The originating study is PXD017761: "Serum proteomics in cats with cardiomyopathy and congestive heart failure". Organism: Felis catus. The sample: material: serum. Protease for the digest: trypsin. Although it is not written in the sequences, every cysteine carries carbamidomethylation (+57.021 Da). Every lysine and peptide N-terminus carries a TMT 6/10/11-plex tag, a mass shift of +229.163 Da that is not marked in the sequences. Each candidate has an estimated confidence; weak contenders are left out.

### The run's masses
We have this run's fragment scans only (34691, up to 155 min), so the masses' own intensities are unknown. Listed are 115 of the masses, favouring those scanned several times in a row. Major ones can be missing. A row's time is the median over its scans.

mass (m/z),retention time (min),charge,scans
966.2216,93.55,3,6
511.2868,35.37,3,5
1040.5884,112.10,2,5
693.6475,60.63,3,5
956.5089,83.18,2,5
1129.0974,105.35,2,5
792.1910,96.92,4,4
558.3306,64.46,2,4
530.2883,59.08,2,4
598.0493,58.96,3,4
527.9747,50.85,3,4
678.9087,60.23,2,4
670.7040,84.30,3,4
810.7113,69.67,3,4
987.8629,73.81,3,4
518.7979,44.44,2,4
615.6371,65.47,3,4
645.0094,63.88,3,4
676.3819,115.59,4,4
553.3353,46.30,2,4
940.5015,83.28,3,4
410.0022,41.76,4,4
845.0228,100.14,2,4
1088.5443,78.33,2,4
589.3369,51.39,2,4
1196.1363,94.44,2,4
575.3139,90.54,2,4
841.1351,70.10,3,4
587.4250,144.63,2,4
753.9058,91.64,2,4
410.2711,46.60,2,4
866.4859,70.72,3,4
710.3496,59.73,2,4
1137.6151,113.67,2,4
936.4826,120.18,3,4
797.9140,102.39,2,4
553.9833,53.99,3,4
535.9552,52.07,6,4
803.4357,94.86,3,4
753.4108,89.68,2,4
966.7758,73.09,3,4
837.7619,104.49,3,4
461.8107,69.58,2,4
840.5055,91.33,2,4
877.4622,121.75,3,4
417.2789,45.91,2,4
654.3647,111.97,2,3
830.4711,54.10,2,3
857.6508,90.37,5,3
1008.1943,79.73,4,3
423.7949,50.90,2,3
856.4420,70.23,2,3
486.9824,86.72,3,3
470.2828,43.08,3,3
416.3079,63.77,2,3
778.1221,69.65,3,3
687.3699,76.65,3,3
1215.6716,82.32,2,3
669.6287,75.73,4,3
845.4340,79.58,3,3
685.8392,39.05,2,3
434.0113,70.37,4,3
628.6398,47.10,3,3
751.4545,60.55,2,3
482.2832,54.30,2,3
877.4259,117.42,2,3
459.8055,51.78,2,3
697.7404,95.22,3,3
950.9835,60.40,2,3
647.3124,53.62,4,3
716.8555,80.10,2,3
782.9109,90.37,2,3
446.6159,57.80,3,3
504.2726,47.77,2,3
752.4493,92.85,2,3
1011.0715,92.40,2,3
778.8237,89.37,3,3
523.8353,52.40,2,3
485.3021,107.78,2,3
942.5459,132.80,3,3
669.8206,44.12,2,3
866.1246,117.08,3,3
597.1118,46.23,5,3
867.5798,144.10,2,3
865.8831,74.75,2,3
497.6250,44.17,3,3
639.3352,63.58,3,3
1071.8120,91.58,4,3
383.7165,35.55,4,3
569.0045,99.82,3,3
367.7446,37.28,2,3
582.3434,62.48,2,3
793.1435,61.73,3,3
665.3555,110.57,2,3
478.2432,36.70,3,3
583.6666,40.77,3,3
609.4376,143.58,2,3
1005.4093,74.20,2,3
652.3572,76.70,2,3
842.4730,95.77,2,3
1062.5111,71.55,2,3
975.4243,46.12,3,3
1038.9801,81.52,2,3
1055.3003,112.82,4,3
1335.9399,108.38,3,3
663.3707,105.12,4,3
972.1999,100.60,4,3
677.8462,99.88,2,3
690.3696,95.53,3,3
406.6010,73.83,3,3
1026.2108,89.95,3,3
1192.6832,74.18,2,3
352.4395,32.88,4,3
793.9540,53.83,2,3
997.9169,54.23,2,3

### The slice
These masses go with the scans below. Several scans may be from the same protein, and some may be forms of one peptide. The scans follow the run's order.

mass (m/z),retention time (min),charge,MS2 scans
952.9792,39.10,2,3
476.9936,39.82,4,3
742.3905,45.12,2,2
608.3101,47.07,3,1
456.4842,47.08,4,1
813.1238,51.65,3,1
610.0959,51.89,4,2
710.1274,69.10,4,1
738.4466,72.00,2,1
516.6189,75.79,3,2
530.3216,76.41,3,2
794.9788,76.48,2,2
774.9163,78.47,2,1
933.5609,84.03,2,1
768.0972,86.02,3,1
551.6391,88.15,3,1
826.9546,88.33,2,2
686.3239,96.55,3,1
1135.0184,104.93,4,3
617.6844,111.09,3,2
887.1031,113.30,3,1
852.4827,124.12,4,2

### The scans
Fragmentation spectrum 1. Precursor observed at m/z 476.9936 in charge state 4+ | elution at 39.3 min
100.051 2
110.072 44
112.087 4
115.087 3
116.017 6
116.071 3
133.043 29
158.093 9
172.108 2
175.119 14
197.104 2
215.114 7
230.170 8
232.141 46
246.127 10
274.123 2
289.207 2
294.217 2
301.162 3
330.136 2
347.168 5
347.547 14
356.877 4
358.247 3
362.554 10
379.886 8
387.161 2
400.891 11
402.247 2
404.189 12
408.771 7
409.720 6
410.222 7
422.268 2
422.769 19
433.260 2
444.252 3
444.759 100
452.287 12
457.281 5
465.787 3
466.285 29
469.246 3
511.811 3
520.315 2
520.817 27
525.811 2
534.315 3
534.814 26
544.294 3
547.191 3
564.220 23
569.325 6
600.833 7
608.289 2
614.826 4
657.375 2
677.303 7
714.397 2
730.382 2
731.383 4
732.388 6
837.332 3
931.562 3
Matches: {"KQESHCICGN[Deamidated]GR": "99%"}
Matched peaks: 175.119 [y(1)], 232.141 [y(2)], 347.168 [y(3)], 404.189 [y(4)], 564.220 [y(5)], 677.303 [y(6)], 837.332 [y(7)], 294.217 [b(1)++], 358.247 [b(2)++], 422.769 [b(3)++], 931.562 [b(4)], 466.285 [b(4)++], 534.814 [b(5)++], 356.877 [b(5)+++], 614.826 [b(6)++], 410.222 [b(6)+++], 158.093 [y(1)-NH3], 215.114 [y(2)-NH3], 387.161 [y(4)-NH3], 547.191 [y(5)-NH3], 457.281 [b(4)-H2O++], 525.811 [b(5)-H2O++], 246.127 [int CI-CO], 274.123 [int CI], 110.072 [imm. H], 112.087 [imm. R-NH3], 133.043 [imm. C(cam)], 230.170 [cleaved tag]

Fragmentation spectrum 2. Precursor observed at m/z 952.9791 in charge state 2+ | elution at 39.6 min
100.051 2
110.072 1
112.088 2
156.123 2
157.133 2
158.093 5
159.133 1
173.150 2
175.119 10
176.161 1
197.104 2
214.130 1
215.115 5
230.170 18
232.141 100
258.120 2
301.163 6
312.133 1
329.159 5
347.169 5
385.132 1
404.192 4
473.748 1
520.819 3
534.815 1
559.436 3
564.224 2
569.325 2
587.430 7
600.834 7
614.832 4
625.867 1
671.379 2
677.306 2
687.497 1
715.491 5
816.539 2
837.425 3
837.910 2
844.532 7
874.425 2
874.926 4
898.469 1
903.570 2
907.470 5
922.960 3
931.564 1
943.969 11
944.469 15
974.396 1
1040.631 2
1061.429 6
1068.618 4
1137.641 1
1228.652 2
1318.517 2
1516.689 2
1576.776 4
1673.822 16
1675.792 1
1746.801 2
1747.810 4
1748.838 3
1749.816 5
Same neutral mass as scan 1, at another charge and at about the same time. Shared peaks include that scan's b(4), b(6)++, y(1), y(2), y(3), y(4), y(5) and y(6).
Matches: {"KQESHCICGN[Deamidated]GR": "99%"}
Matched peaks: 175.119 [y(1)], 232.141 [y(2)], 347.169 [y(3)], 404.192 [y(4)], 564.224 [y(5)], 677.306 [y(6)], 974.396 [y(8)], 1061.429 [y(9)], 1318.517 [y(11)], 587.430 [b(1)], 715.491 [b(2)], 844.532 [b(3)], 931.564 [b(4)], 1068.618 [b(5)], 1228.652 [b(6)], 614.832 [b(6)++], 671.379 [b(7)++], 1673.822 [b(10)], 837.425 [b(10)++], 158.093 [y(1)-NH3], 214.130 [y(2)-H2O], 215.115 [y(2)-NH3], 329.159 [y(3)-H2O], 559.436 [a(1)], 687.497 [a(2)], 816.539 [a(3)], 903.570 [a(4)], 1040.631 [a(5)], 943.969 [p-H2O++], 944.469 [p-NH3++], 385.132 [int SHC], 110.072 [imm. H], 112.088 [imm. R-NH3], 230.170 [cleaved tag]

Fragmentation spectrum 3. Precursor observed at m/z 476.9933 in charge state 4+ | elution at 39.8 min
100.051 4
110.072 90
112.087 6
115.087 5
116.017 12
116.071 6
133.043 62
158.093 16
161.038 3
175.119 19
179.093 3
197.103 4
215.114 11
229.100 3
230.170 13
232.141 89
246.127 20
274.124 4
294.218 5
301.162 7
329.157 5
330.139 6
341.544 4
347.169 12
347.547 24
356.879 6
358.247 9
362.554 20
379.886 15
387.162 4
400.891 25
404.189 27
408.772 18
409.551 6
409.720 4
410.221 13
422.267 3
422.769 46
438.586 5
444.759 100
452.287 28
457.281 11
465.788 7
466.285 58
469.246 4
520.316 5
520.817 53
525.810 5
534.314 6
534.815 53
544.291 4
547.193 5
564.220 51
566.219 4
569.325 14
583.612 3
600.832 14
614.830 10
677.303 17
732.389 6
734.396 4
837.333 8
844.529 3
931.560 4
The same neutral mass as scan 2, in a different charge state and at about the same time. Recurring here: that scan's b(4), b(6)++, y(1), y(2), y(3), y(4), y(5) and y(6).
Matches: {"KQESHCICGN[Deamidated]GR": "99%"}
Matched peaks: 175.119 [y(1)], 232.141 [y(2)], 347.169 [y(3)], 404.189 [y(4)], 564.220 [y(5)], 677.303 [y(6)], 837.333 [y(7)], 294.218 [b(1)++], 358.247 [b(2)++], 844.529 [b(3)], 422.769 [b(3)++], 931.560 [b(4)], 466.285 [b(4)++], 534.815 [b(5)++], 356.879 [b(5)+++], 614.830 [b(6)++], 410.221 [b(6)+++], 158.093 [y(1)-NH3], 215.114 [y(2)-NH3], 329.157 [y(3)-H2O], 330.139 [y(3)-NH3], 387.162 [y(4)-NH3], 547.193 [y(5)-NH3], 457.281 [b(4)-H2O++], 525.810 [b(5)-H2O++], 246.127 [int CI-CO], 274.124 [int CI], 110.072 [imm. H], 112.087 [imm. R-NH3], 133.043 [imm. C(cam)], 230.170 [cleaved tag]

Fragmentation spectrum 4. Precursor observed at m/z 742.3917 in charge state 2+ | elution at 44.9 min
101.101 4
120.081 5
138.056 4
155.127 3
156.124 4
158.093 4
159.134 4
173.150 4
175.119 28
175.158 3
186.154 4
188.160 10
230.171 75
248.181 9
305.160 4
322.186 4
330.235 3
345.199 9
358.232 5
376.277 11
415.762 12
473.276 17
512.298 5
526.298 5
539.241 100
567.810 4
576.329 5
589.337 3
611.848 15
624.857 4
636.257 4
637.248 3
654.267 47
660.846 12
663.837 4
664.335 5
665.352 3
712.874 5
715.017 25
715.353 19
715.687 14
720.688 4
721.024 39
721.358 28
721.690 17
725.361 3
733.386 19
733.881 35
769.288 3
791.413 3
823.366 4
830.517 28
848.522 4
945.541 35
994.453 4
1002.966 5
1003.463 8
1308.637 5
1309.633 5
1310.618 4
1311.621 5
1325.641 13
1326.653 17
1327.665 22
Matches: {"QKDN[Deamidated]GCFR": "99%"}
Matched peaks: 175.119 [y(1)], 322.186 [y(2)], 539.241 [y(4)], 654.267 [y(5)], 769.288 [y(6)], 358.232 [b(1)], 830.517 [b(3)], 945.541 [b(4)], 473.276 [b(4)++], 158.093 [y(1)-NH3], 305.160 [y(2)-NH3], 637.248 [y(5)-NH3], 330.235 [a(1)], 733.386 [p-H2O++], 733.881 [p-NH3++], 120.081 [imm. F], 230.171 [cleaved tag]

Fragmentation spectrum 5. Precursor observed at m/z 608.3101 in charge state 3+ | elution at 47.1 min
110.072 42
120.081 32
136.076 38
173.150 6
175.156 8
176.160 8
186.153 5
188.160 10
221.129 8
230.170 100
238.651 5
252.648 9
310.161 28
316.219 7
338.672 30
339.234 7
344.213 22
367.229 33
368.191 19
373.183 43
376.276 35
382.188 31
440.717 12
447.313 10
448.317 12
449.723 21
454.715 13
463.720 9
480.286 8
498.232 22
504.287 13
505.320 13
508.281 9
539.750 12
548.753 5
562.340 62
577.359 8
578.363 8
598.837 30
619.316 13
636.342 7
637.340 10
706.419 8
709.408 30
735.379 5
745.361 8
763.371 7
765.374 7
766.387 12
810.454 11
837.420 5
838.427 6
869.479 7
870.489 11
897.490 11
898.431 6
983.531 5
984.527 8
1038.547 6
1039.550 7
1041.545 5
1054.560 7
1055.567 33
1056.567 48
Matches: {"HHDGSYSTFGEK": "99%"}
Matched peaks: 376.276 [y(1)], 505.320 [y(2)], 562.340 [y(3)], 709.408 [y(4)], 810.454 [y(5)], 897.490 [y(6)], 367.229 [b(1)], 504.287 [b(2)], 252.648 [b(2)++], 619.316 [b(3)], 310.161 [b(3)++], 338.672 [b(4)++], 763.371 [b(5)], 382.188 [b(5)++], 463.720 [b(6)++], 745.361 [b(5)-H2O], 373.183 [b(5)-H2O++], 454.715 [b(6)-H2O++], 498.232 [b(7)-H2O++], 548.753 [b(8)-H2O++], 339.234 [a(1)], 735.379 [a(5)], 110.072 [imm. H], 120.081 [imm. F], 136.076 [imm. Y], 230.170 [cleaved tag]

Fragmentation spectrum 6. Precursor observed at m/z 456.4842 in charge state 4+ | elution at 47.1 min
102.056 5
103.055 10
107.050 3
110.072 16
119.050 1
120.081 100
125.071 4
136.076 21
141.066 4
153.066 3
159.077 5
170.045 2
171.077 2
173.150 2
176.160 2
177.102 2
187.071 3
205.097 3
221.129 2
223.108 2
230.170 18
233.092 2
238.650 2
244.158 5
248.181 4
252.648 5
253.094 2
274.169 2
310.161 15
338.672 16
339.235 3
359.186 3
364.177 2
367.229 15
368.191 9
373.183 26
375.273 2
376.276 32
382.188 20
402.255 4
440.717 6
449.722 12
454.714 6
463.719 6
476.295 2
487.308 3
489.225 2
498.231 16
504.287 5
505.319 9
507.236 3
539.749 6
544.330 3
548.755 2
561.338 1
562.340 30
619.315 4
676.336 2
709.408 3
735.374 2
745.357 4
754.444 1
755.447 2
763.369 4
Same neutral mass as scan 5, at another charge and at about the same time. Recurring here: that scan's b(4)++, b(5), b(5)++, b(6)++, y(1), y(2), y(3) and y(4).
Matches: {"HHDGSYSTFGEK": "99%"}
Matched peaks: 376.276 [y(1)], 505.319 [y(2)], 562.340 [y(3)], 709.408 [y(4)], 367.229 [b(1)], 504.287 [b(2)], 252.648 [b(2)++], 619.315 [b(3)], 310.161 [b(3)++], 676.336 [b(4)], 338.672 [b(4)++], 763.369 [b(5)], 382.188 [b(5)++], 463.719 [b(6)++], 507.236 [b(7)++], 487.308 [y(2)-H2O], 244.158 [y(2)-H2O++], 544.330 [y(3)-H2O], 745.357 [b(5)-H2O], 373.183 [b(5)-H2O++], 454.714 [b(6)-H2O++], 498.231 [b(7)-H2O++], 548.755 [b(8)-H2O++], 339.235 [a(1)], 476.295 [a(2)], 735.374 [a(5)], 159.077 [int GE-CO], 177.102 [int FG-CO], 187.071 [int GE], 205.097 [int FG], 253.094 [int HD], 102.056 [imm. E], 110.072 [imm. H], 120.081 [imm. F], 136.076 [imm. Y], 230.170 [cleaved tag]

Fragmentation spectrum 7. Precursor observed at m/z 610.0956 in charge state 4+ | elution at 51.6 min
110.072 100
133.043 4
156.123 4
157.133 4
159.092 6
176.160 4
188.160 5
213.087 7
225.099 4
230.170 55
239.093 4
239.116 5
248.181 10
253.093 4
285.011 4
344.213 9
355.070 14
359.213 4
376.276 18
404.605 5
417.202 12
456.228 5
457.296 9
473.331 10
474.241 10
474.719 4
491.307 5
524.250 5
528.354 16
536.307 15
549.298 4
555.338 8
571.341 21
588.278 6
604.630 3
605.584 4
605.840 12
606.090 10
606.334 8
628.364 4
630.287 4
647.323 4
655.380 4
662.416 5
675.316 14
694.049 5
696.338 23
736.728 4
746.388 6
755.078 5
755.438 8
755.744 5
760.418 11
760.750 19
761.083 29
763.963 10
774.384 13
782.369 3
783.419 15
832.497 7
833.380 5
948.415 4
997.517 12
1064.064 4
Matches: {"EDNSVHWERPQKPK": "99%"}
Matched peaks: 376.276 [y(1)], 473.331 [y(2)], 528.354 [y(5)++], 404.605 [y(6)+++], 763.963 [y(8)++], 832.497 [y(9)++], 555.338 [y(9)+++], 655.380 [y(12)+++], 359.213 [b(1)], 474.241 [b(2)], 588.278 [b(3)], 675.316 [b(4)], 774.384 [b(5)], 456.228 [b(6)++], 662.416 [y(7)-NH3++], 647.323 [a(4)], 746.388 [a(5)], 605.840 [p-NH3++++], 110.072 [imm. H], 159.092 [imm. W], 230.170 [cleaved tag], 606.090 [p-NH3++++ M+1]
Looks chimeric with: NINPDVDHCCK (3+, m/z 610.64): 457.296 [b(2)], 536.307 [y(2)], 571.341 [b(3)], 696.338 [y(3)], 783.419 [b(5)], 997.517 [b(7)]

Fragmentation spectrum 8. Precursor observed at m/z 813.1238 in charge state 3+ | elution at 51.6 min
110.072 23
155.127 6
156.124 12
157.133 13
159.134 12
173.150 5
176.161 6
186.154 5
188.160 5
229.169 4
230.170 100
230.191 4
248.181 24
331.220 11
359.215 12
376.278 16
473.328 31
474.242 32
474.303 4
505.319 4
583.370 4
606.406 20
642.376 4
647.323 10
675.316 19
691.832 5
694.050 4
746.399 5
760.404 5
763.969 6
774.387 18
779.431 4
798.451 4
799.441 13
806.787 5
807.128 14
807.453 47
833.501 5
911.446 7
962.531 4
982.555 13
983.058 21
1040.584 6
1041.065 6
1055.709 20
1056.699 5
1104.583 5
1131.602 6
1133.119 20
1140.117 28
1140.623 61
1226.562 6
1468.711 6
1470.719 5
Same neutral mass as scan 7, in a different charge state and at about the same time. Shared peaks include scan 7's b(1), b(2), b(4), b(5), y(1), y(2) and y(8)++.
Matches: {"EDNSVHWERPQKPK": "99%"}
Matched peaks: 376.278 [y(1)], 473.328 [y(2)], 1055.709 [y(5)], 606.406 [y(6)++], 763.969 [y(8)++], 982.555 [y(12)++], 359.215 [b(1)], 474.242 [b(2)], 675.316 [b(4)], 774.387 [b(5)], 911.446 [b(6)], 1226.562 [b(8)], 691.832 [b(9)++], 331.220 [a(1)], 647.323 [a(4)], 807.128 [p-H2O+++], 807.453 [p-NH3+++], 110.072 [imm. H], 230.170 [cleaved tag], 983.058 [y(12)++ M+1]

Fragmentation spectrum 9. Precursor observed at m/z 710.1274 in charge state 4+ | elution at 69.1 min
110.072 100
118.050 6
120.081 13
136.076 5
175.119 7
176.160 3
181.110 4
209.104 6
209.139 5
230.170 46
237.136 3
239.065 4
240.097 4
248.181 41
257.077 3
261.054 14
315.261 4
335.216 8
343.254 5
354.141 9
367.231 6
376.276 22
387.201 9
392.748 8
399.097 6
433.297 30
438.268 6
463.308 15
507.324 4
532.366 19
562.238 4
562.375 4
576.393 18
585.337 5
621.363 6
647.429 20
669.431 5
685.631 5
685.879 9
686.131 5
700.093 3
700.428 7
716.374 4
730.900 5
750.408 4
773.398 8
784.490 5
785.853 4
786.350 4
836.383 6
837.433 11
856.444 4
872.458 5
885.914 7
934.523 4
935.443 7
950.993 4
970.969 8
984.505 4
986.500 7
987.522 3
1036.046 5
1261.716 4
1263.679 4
Matches: {"QQN[Ammonia-loss]AHGGFSSTQDTVVALHALSK": "15%", "Q[Ammonia-loss]QNAHGGFSSTQDTVVALHALSK": "10%", "QQ[Ammonia-loss]NAHGGFSSTQDTVVALHALSK": "10%", "something else": "65%"}
Matched peaks (best match): 376.276 [y(1)], 463.308 [y(2)], 576.393 [y(3)], 647.429 [y(4)], 784.490 [y(5)], 392.748 [y(5)++], 785.853 [b(13)++], 836.383 [b(14)++], 885.914 [b(15)++], 935.443 [b(16)++], 970.969 [b(17)++], 387.201 [b(5)-H2O++], 110.072 [imm. H], 120.081 [imm. F], 230.170 [cleaved tag], 786.350 [b(13)++ M+1]

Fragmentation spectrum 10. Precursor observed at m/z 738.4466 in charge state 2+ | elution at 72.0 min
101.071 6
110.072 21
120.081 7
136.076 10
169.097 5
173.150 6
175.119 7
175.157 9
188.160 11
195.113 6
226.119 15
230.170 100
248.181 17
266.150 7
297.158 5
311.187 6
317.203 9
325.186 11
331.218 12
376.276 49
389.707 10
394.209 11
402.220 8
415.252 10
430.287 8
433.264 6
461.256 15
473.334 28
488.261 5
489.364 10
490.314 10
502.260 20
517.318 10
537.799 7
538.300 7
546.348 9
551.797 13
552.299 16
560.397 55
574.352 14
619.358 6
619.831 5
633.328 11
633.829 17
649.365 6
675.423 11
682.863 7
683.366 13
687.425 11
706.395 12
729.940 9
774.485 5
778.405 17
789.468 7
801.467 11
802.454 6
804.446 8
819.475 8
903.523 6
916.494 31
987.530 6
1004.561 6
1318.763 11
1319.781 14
Matches: {"SGSLLNN[Deamidated]AIK": "99%"}
Matched peaks: 376.276 [y(1)], 489.364 [y(2)], 560.397 [y(3)], 675.423 [y(4)], 789.468 [y(5)], 317.203 [b(1)], 461.256 [b(3)], 687.425 [b(5)], 801.467 [b(6)], 916.494 [b(7)], 987.530 [b(8)], 433.264 [a(3)], 729.940 [p-NH3++], 230.170 [cleaved tag]

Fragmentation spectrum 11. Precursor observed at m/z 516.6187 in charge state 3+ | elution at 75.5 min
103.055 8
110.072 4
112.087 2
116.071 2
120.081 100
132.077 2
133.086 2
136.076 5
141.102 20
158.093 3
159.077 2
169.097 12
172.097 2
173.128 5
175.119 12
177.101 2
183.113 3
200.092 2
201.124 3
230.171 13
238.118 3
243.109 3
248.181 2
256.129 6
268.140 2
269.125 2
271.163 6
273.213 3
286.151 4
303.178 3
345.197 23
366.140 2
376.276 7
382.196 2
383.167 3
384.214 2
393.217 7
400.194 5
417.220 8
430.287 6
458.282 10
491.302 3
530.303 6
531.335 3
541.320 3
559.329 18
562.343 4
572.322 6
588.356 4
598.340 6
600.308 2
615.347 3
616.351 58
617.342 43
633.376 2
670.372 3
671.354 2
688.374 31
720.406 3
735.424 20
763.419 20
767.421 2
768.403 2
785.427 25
Matches: {"DLTGFPASLNQR": "99%"}
Matched peaks: 175.119 [y(1)], 303.178 [y(2)], 417.220 [y(3)], 530.303 [y(4)], 617.342 [y(5)], 688.374 [y(6)], 785.427 [y(7)], 393.217 [y(7)++], 345.197 [b(1)], 458.282 [b(2)], 559.329 [b(3)], 616.351 [b(4)], 763.419 [b(5)], 158.093 [y(1)-NH3], 286.151 [y(2)-NH3], 400.194 [y(3)-NH3], 600.308 [y(5)-NH3], 671.354 [y(6)-NH3], 767.421 [y(7)-H2O], 768.403 [y(7)-NH3], 384.214 [y(7)-H2O++], 541.320 [b(3)-H2O], 598.340 [b(4)-H2O], 430.287 [a(2)], 531.335 [a(3)], 588.356 [a(4)], 735.424 [a(5)], 141.102 [int PA-CO], 159.077 [int TG], 169.097 [int PA], 173.128 [int SL-CO], 183.113 [int SL-H2O], 201.124 [int SL], 238.118 [int PAS-H2O], 243.109 [int NQ], 256.129 [int PAS], 112.087 [imm. R-NH3], 120.081 [imm. F], 230.171 [cleaved tag]

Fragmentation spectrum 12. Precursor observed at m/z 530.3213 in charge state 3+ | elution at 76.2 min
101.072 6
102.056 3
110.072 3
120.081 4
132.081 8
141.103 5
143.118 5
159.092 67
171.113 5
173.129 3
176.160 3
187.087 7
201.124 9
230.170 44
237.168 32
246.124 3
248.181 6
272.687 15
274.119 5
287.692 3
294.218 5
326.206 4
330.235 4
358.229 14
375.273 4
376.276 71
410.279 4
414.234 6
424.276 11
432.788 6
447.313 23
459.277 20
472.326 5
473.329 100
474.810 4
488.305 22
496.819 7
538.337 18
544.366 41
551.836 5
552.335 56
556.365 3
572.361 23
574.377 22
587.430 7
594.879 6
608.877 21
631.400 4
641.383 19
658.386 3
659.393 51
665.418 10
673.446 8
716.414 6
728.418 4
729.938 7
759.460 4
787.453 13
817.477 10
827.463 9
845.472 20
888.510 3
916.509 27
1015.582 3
Matches: {"QTLSWAVTPK": "99%"}
Matched peaks: 376.276 [y(1)], 473.329 [y(2)], 237.168 [y(2)++], 574.377 [y(3)], 287.692 [y(3)++], 673.446 [y(4)], 358.229 [b(1)], 459.277 [b(2)], 572.361 [b(3)], 659.393 [b(4)], 845.472 [b(5)], 916.509 [b(6)], 1015.582 [b(7)], 556.365 [y(3)-H2O], 641.383 [b(4)-H2O], 827.463 [b(5)-H2O], 330.235 [a(1)], 544.366 [a(3)], 631.400 [a(4)], 817.477 [a(5)], 888.510 [a(6)], 143.118 [int AV-CO], 171.113 [int AV], 173.129 [int LS-CO], 201.124 [int LS], 246.124 [int SW-CO], 274.119 [int SW], 101.072 [imm. Q], 159.092 [imm. W], 230.170 [cleaved tag]

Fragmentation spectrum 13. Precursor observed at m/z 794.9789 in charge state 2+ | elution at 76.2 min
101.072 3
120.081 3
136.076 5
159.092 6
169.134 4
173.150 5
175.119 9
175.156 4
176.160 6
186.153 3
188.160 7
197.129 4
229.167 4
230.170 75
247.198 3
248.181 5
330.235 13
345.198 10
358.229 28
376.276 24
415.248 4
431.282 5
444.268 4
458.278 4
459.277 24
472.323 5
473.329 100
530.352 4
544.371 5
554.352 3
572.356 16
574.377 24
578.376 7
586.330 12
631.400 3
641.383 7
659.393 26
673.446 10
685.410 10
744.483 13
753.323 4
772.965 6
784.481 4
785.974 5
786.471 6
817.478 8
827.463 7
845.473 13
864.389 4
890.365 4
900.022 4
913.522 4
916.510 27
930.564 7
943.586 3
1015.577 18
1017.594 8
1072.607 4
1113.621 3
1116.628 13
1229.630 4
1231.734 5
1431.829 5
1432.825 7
The same neutral mass as scan 12, at another charge and at about the same time. Recurring here: that scan's b(4), b(5), b(6), b(7), y(1), y(2), y(3) and y(4).
Matches: {"QTLSWAVTPK": "99%"}
Matched peaks: 376.276 [y(1)], 473.329 [y(2)], 574.377 [y(3)], 673.446 [y(4)], 744.483 [y(5)], 930.564 [y(6)], 1017.594 [y(7)], 1231.734 [y(9)], 358.229 [b(1)], 459.277 [b(2)], 572.356 [b(3)], 659.393 [b(4)], 845.473 [b(5)], 916.510 [b(6)], 1015.577 [b(7)], 1116.628 [b(8)], 554.352 [b(3)-H2O], 641.383 [b(4)-H2O], 827.463 [b(5)-H2O], 330.235 [a(1)], 431.282 [a(2)], 544.371 [a(3)], 631.400 [a(4)], 817.478 [a(5)], 785.974 [p-H2O++], 786.471 [p-NH3++], 101.072 [imm. Q], 159.092 [imm. W], 230.170 [cleaved tag]

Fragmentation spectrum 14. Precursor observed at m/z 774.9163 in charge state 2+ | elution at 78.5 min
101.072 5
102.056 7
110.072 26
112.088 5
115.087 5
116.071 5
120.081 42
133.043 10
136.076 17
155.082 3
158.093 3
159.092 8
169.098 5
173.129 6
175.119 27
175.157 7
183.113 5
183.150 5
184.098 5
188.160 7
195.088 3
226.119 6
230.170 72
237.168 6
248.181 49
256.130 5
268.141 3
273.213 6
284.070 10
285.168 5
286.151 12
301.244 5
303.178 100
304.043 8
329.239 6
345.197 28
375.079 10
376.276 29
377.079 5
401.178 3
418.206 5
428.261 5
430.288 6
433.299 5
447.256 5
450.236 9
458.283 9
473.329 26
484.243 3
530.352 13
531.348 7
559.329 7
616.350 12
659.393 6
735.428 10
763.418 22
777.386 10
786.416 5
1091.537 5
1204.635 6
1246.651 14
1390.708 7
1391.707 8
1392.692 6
Against scan 11, the neutral mass is about 0.98 Da heavier. Shared peaks include that scan's b(1), b(2), b(3), b(4), b(5), y(1) and y(2). Shifted by that mass: scan 11's y(3) to 418.206, y(7) to 786.416.
Matches: {"DLTGFPASLN[Deamidated]QR": "99%"}
Matched peaks: 175.119 [y(1)], 303.178 [y(2)], 418.206 [y(3)], 786.416 [y(7)], 1091.537 [y(10)], 1204.635 [y(11)], 345.197 [b(1)], 458.283 [b(2)], 559.329 [b(3)], 616.350 [b(4)], 763.418 [b(5)], 1246.651 [b(10)], 158.093 [y(1)-NH3], 285.168 [y(2)-H2O], 286.151 [y(2)-NH3], 401.178 [y(3)-NH3], 430.288 [a(2)], 735.428 [a(5)], 256.130 [int PAS], 484.243 [int PASLN[Deamidated]], 101.072 [imm. Q], 112.088 [imm. R-NH3], 120.081 [imm. F], 230.170 [cleaved tag]

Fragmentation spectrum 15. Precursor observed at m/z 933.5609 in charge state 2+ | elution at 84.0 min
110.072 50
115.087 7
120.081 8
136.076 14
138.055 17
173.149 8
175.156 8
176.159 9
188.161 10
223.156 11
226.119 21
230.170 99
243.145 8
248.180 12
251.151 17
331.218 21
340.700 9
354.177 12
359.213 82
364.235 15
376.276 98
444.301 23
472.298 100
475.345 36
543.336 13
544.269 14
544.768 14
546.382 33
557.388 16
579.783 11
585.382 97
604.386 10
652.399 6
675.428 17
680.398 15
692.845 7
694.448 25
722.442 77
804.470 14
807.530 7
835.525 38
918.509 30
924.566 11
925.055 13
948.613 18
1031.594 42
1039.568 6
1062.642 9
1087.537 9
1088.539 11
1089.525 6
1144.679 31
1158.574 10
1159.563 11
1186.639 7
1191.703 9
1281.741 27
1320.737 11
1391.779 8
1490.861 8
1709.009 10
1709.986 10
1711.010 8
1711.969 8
Matches: {"ELLHLLNEEAVK": "99%"}
Matched peaks: 376.276 [y(1)], 475.345 [y(2)], 546.382 [y(3)], 675.428 [y(4)], 804.470 [y(5)], 918.509 [y(6)], 1031.594 [y(7)], 1144.679 [y(8)], 1281.741 [y(9)], 359.213 [b(1)], 472.298 [b(2)], 585.382 [b(3)], 722.442 [b(4)], 835.525 [b(5)], 948.613 [b(6)], 1191.703 [b(8)], 1320.737 [b(9)], 1391.779 [b(10)], 331.218 [a(1)], 444.301 [a(2)], 557.388 [a(3)], 694.448 [a(4)], 807.530 [a(5)], 925.055 [p-NH3++], 223.156 [int LH-CO], 251.151 [int LH], 364.235 [int LLH], 110.072 [imm. H], 230.170 [cleaved tag]

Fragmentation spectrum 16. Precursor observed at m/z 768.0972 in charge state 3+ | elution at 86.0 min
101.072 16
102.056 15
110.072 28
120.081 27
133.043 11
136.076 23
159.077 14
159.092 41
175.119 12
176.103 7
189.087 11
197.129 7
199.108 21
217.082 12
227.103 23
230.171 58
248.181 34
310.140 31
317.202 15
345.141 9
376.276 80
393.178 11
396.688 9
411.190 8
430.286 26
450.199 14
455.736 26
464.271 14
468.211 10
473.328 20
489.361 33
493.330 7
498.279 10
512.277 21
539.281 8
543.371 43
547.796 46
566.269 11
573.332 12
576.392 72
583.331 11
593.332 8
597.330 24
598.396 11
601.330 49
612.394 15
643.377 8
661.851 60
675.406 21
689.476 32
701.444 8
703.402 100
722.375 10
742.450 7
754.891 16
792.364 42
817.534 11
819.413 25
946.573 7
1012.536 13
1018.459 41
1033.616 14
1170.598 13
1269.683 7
Matches: {"SLLCPPDTGVSEQLSLK": "99%"}
Matched peaks: 376.276 [y(1)], 489.361 [y(2)], 576.392 [y(3)], 689.476 [y(4)], 817.534 [y(5)], 946.573 [y(6)], 1033.616 [y(7)], 317.202 [b(1)], 430.286 [b(2)], 543.371 [b(3)], 703.402 [b(4)], 1012.536 [b(7)], 1170.598 [b(9)], 1269.683 [b(10)], 675.406 [a(4)], 310.140 [int PPD], 345.141 [int SEQ], 411.190 [int PPDT], 468.211 [int PPDTG], 101.072 [imm. Q], 102.056 [imm. E], 133.043 [imm. C(cam)], 230.171 [cleaved tag]

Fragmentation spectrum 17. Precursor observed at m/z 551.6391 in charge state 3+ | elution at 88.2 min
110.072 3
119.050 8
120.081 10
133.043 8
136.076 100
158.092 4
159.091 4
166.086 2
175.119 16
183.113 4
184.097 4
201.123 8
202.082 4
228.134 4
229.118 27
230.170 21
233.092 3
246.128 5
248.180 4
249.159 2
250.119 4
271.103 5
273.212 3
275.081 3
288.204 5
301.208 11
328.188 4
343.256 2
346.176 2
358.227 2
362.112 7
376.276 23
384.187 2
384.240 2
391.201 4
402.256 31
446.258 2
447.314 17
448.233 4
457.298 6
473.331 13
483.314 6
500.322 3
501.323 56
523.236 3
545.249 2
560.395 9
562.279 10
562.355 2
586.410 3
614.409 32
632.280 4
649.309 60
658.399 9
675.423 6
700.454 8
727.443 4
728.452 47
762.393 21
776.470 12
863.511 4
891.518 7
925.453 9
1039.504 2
Matches: {"ATVLNYLSNCIR": "99%"}
Matched peaks: 175.119 [y(1)], 288.204 [y(2)], 448.233 [y(3)], 562.279 [y(4)], 649.309 [y(5)], 762.393 [y(6)], 925.453 [y(7)], 1039.504 [y(8)], 301.208 [b(1)], 402.256 [b(2)], 501.323 [b(3)], 614.409 [b(4)], 728.452 [b(5)], 891.518 [b(6)], 158.092 [y(1)-NH3], 545.249 [y(4)-NH3], 632.280 [y(5)-NH3], 483.314 [b(3)-H2O], 273.212 [a(1)], 473.331 [a(3)], 586.410 [a(4)], 700.454 [a(5)], 183.113 [int TV-H2O], 201.123 [int TV], 202.082 [int SN], 228.134 [int LN], 275.081 [int NC], 362.112 [int SNC], 391.201 [int LNY], 133.043 [imm. C(cam)], 136.076 [imm. Y], 230.170 [cleaved tag]

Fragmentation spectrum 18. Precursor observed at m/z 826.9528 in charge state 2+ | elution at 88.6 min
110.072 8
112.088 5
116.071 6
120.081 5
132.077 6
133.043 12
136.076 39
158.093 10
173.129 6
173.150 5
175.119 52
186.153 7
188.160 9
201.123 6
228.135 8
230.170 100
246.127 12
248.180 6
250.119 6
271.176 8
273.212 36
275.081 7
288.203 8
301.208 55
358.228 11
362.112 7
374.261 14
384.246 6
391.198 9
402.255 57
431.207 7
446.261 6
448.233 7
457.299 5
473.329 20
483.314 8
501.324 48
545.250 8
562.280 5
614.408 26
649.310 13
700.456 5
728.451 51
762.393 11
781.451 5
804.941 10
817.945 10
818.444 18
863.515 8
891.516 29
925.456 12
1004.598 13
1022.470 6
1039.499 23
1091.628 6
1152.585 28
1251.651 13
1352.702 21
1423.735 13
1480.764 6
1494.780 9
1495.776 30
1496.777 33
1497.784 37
Same neutral mass as scan 17, at another charge and at about the same time. Recurring here: scan 17's y(1), y(2), y(3), y(4), y(5), y(6), y(7) and y(8).
Matches: {"ATVLNYLSNCIR": "99%"}
Matched peaks: 175.119 [y(1)], 288.203 [y(2)], 448.233 [y(3)], 562.280 [y(4)], 649.310 [y(5)], 762.393 [y(6)], 925.456 [y(7)], 1039.499 [y(8)], 1152.585 [y(9)], 1251.651 [y(10)], 1352.702 [y(11)], 301.208 [b(1)], 402.255 [b(2)], 501.324 [b(3)], 614.408 [b(4)], 728.451 [b(5)], 891.516 [b(6)], 1004.598 [b(7)], 1091.628 [b(8)], 158.093 [y(1)-NH3], 271.176 [y(2)-NH3], 431.207 [y(3)-NH3], 545.250 [y(4)-NH3], 1022.470 [y(8)-NH3], 384.246 [b(2)-H2O], 483.314 [b(3)-H2O], 273.212 [a(1)], 374.261 [a(2)], 473.329 [a(3)], 700.456 [a(5)], 863.515 [a(6)], 817.945 [p-H2O++], 818.444 [p-NH3++], 173.129 [int TV-CO], 201.123 [int TV], 228.135 [int LN], 275.081 [int NC], 362.112 [int SNC], 391.198 [int LNY], 112.088 [imm. R-NH3], 133.043 [imm. C(cam)], 136.076 [imm. Y], 230.170 [cleaved tag]

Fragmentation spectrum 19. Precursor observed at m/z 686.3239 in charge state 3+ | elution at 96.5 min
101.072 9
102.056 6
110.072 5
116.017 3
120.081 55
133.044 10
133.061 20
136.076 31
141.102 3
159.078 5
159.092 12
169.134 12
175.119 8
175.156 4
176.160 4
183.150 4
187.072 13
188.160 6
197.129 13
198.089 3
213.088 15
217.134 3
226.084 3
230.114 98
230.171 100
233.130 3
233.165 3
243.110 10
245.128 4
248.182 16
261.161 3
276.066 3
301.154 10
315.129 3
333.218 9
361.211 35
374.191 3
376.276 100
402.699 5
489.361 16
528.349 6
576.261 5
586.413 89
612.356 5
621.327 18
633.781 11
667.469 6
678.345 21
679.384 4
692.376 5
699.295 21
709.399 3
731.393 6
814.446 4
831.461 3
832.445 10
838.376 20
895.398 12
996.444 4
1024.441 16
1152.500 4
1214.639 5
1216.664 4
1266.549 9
Matches: {"MPYGCGEQNMVLFAPN": "99%"}
Matched peaks: 133.061 [y(1)], 230.114 [y(2)], 301.154 [y(3)], 361.211 [b(1)], 621.327 [b(3)], 678.345 [b(4)], 838.376 [b(5)], 895.398 [b(6)], 1024.441 [b(7)], 1152.500 [b(8)], 1266.549 [b(9)], 213.088 [y(2)-NH3], 333.218 [a(1)], 996.444 [a(7)], 315.129 [int GEQ], 101.072 [imm. Q], 102.056 [imm. E], 120.081 [imm. F], 133.044 [imm. C(cam)], 136.076 [imm. Y], 230.171 [cleaved tag]

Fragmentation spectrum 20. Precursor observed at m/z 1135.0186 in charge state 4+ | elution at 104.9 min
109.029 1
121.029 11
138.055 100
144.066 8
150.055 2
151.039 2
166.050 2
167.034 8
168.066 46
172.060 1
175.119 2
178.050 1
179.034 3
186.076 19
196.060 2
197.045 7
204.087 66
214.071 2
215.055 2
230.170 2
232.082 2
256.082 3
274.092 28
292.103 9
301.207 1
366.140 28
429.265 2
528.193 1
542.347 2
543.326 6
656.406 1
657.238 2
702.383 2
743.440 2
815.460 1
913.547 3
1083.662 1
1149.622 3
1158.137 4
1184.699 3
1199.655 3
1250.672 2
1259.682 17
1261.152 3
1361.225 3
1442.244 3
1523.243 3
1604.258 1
Matches: {"AGALCLSNDTGLGLSLPASLR plus an N-glycan near 2222 Da; its composition is open": "90%"}
Matched peaks: 175.119 [y(1)], 543.326 [y(5)], 656.406 [y(6)], 743.440 [y(7)], 913.547 [y(9)], 1083.662 [y(11)], 1184.699 [y(12)], 301.207 [b(1)], 429.265 [b(3)], 542.347 [b(4)], 702.383 [b(5)], 815.460 [b(6)], 138.055 [ox HexNAc fragment], 144.066 [ox HexNAc fragment], 168.066 [ox HexNAc-2H2O], 186.076 [ox HexNAc-H2O], 204.087 [ox HexNAc], 274.092 [ox NeuAc-H2O], 292.103 [ox NeuAc], 366.140 [ox HexHexNAc], 528.193 [ox Hex2HexNAc], 657.238 [ox HexHexNAcNeuAc], 1158.137 [Y0++], 1259.682 [Y1++], 1361.225 [Y2++], 1442.244 [Y3++], 230.170 [cleaved tag]

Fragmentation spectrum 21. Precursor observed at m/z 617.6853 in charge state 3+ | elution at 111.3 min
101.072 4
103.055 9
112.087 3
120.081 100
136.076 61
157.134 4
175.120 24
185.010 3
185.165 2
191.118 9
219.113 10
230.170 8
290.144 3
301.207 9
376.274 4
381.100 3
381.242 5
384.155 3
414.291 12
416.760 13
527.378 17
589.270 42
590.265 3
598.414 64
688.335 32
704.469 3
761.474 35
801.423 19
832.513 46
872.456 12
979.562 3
Matches: {"ALLAYAFALVGNQDR": "99%"}
Matched peaks: 175.120 [y(1)], 290.144 [y(2)], 589.270 [y(5)], 688.335 [y(6)], 801.423 [y(7)], 872.456 [y(8)], 301.207 [b(1)], 414.291 [b(2)], 527.378 [b(3)], 598.414 [b(4)], 761.474 [b(5)], 832.513 [b(6)], 191.118 [int AF-CO], 219.113 [int AF], 101.072 [imm. Q], 112.087 [imm. R-NH3], 120.081 [imm. F], 136.076 [imm. Y], 230.170 [cleaved tag]

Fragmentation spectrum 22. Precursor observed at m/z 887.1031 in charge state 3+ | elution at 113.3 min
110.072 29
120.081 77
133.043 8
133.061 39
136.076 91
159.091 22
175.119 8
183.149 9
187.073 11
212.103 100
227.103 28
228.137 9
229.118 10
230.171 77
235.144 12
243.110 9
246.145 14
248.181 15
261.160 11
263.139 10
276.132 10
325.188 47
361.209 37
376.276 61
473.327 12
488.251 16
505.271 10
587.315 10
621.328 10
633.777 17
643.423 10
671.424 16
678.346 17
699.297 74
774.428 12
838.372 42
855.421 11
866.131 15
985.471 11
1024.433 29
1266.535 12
Against scan 19, this peptide measures about 602.34 Da heavier. The peaks in common include scan 19's b(1), b(3), b(4), b(5), b(7), b(9) and y(1).
Matches: {"MPYGCGEQNMVLFAPNIYVLN": "90%"}
Matched peaks: 133.061 [y(1)], 246.145 [y(2)], 361.209 [b(1)], 621.328 [b(3)], 678.346 [b(4)], 838.372 [b(5)], 1024.433 [b(7)], 1266.535 [b(9)], 229.118 [y(2)-NH3], 325.188 [int PNI], 488.251 [int PNIY], 587.315 [int PNIYV], 120.081 [imm. F], 133.043 [imm. C(cam)], 136.076 [imm. Y], 230.171 [cleaved tag]

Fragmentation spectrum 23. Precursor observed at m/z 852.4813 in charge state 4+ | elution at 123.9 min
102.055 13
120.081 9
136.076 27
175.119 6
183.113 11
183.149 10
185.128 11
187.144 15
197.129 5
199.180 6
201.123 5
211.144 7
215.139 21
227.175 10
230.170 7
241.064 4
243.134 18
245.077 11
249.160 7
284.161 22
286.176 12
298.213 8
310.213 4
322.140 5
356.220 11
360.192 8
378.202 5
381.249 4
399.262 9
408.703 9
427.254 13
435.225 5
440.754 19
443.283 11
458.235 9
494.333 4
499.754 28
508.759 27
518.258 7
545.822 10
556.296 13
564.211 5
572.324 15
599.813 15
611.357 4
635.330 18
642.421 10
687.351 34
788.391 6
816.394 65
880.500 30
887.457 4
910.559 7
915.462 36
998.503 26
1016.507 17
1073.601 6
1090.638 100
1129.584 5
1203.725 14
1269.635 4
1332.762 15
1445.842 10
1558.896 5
Matches: {"GGVEDEVTLSAYITIALLEIPLPATHTVVR": "90%"}
Matched peaks: 175.119 [y(1)], 611.357 [y(5)], 880.500 [y(8)], 440.754 [y(8)++], 1090.638 [y(10)], 545.822 [y(10)++], 1203.725 [y(11)], 1332.762 [y(12)], 1445.842 [y(13)], 443.283 [b(3)], 572.324 [b(4)], 687.351 [b(5)], 816.394 [b(6)], 915.462 [b(7)], 1016.507 [b(8)], 1129.584 [b(9)], 1073.601 [y(10)-NH3], 998.503 [b(8)-H2O], 183.113 [int VT-H2O], 183.149 [int IP-CO], 185.128 [int IA], 187.144 [int TL-CO], 197.129 [int TL-H2O], 199.180 [int LL-CO], 201.123 [int VT], 211.144 [int IP], 215.139 [int TL], 227.175 [int LL], 243.134 [int LE], 245.077 [int ED], 286.176 [int TIA], 298.213 [int IAL], 322.140 [int SAY], 356.220 [int LLE], 360.192 [int YIT-H2O], 378.202 [int YIT], 399.262 [int ITIA], 427.254 [int ALLE], 435.225 [int LSAY], 102.055 [imm. E], 136.076 [imm. Y], 230.170 [cleaved tag]

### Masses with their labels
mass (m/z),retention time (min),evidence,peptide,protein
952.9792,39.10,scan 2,KQESHCICGN[Deamidated]GR,A2M
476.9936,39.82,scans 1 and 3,KQESHCICGN[Deamidated]GR,A2M
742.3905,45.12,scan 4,QKDN[Deamidated]GCFR,A2M
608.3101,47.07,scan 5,HHDGSYSTFGEK,A2M
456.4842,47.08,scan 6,HHDGSYSTFGEK,A2M
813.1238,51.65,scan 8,EDNSVHWERPQKPK,A2M
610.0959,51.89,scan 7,EDNSVHWERPQKPK,A2M
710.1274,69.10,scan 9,QQN[Ammonia-loss]AHGGFSSTQDTVVALHALSK (only a guess),"A2M, if the peptide is right"
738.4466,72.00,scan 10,SGSLLNN[Deamidated]AIK,A2M
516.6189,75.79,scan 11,DLTGFPASLNQR,A2M
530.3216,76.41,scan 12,QTLSWAVTPK,A2M
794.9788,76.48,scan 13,QTLSWAVTPK,A2M
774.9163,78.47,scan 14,DLTGFPASLN[Deamidated]QR,A2M
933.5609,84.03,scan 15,ELLHLLNEEAVK,A2M
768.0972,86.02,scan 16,SLLCPPDTGVSEQLSLK,A2M
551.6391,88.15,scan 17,ATVLNYLSNCIR,A2M
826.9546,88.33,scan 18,ATVLNYLSNCIR,A2M
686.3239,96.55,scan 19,MPYGCGEQNMVLFAPN,A2M
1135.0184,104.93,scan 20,AGALCLSNDTGLGLSLPASLR plus an N-glycan near 2222 Da; its composition is open,A2M
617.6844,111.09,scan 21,ALLAYAFALVGNQDR,A2M
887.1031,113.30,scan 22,MPYGCGEQNMVLFAPNIYVLN,A2M
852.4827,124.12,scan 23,GGVEDEVTLSAYITIALLEIPLPATHTVVR,A2M

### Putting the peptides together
- Scans 1, 2, 3, 4, 5, 6, 7, 8, 10, 11, 12, 13, 14, 15, 16, 17, 18, 19, 20, 21, 22 and 23: 15 peptides of Alpha-2-macroglobulin (A2M, A0ABI7YCN6). These scans cover residues 615-626, 759-779, 804-815, 832-853, 908-924, 958-978, 1010-1021, 1064-1071, 1073-1112, 1138-1152 and 1155-1180 of its 1464 residues. Scan 9 may belong here too.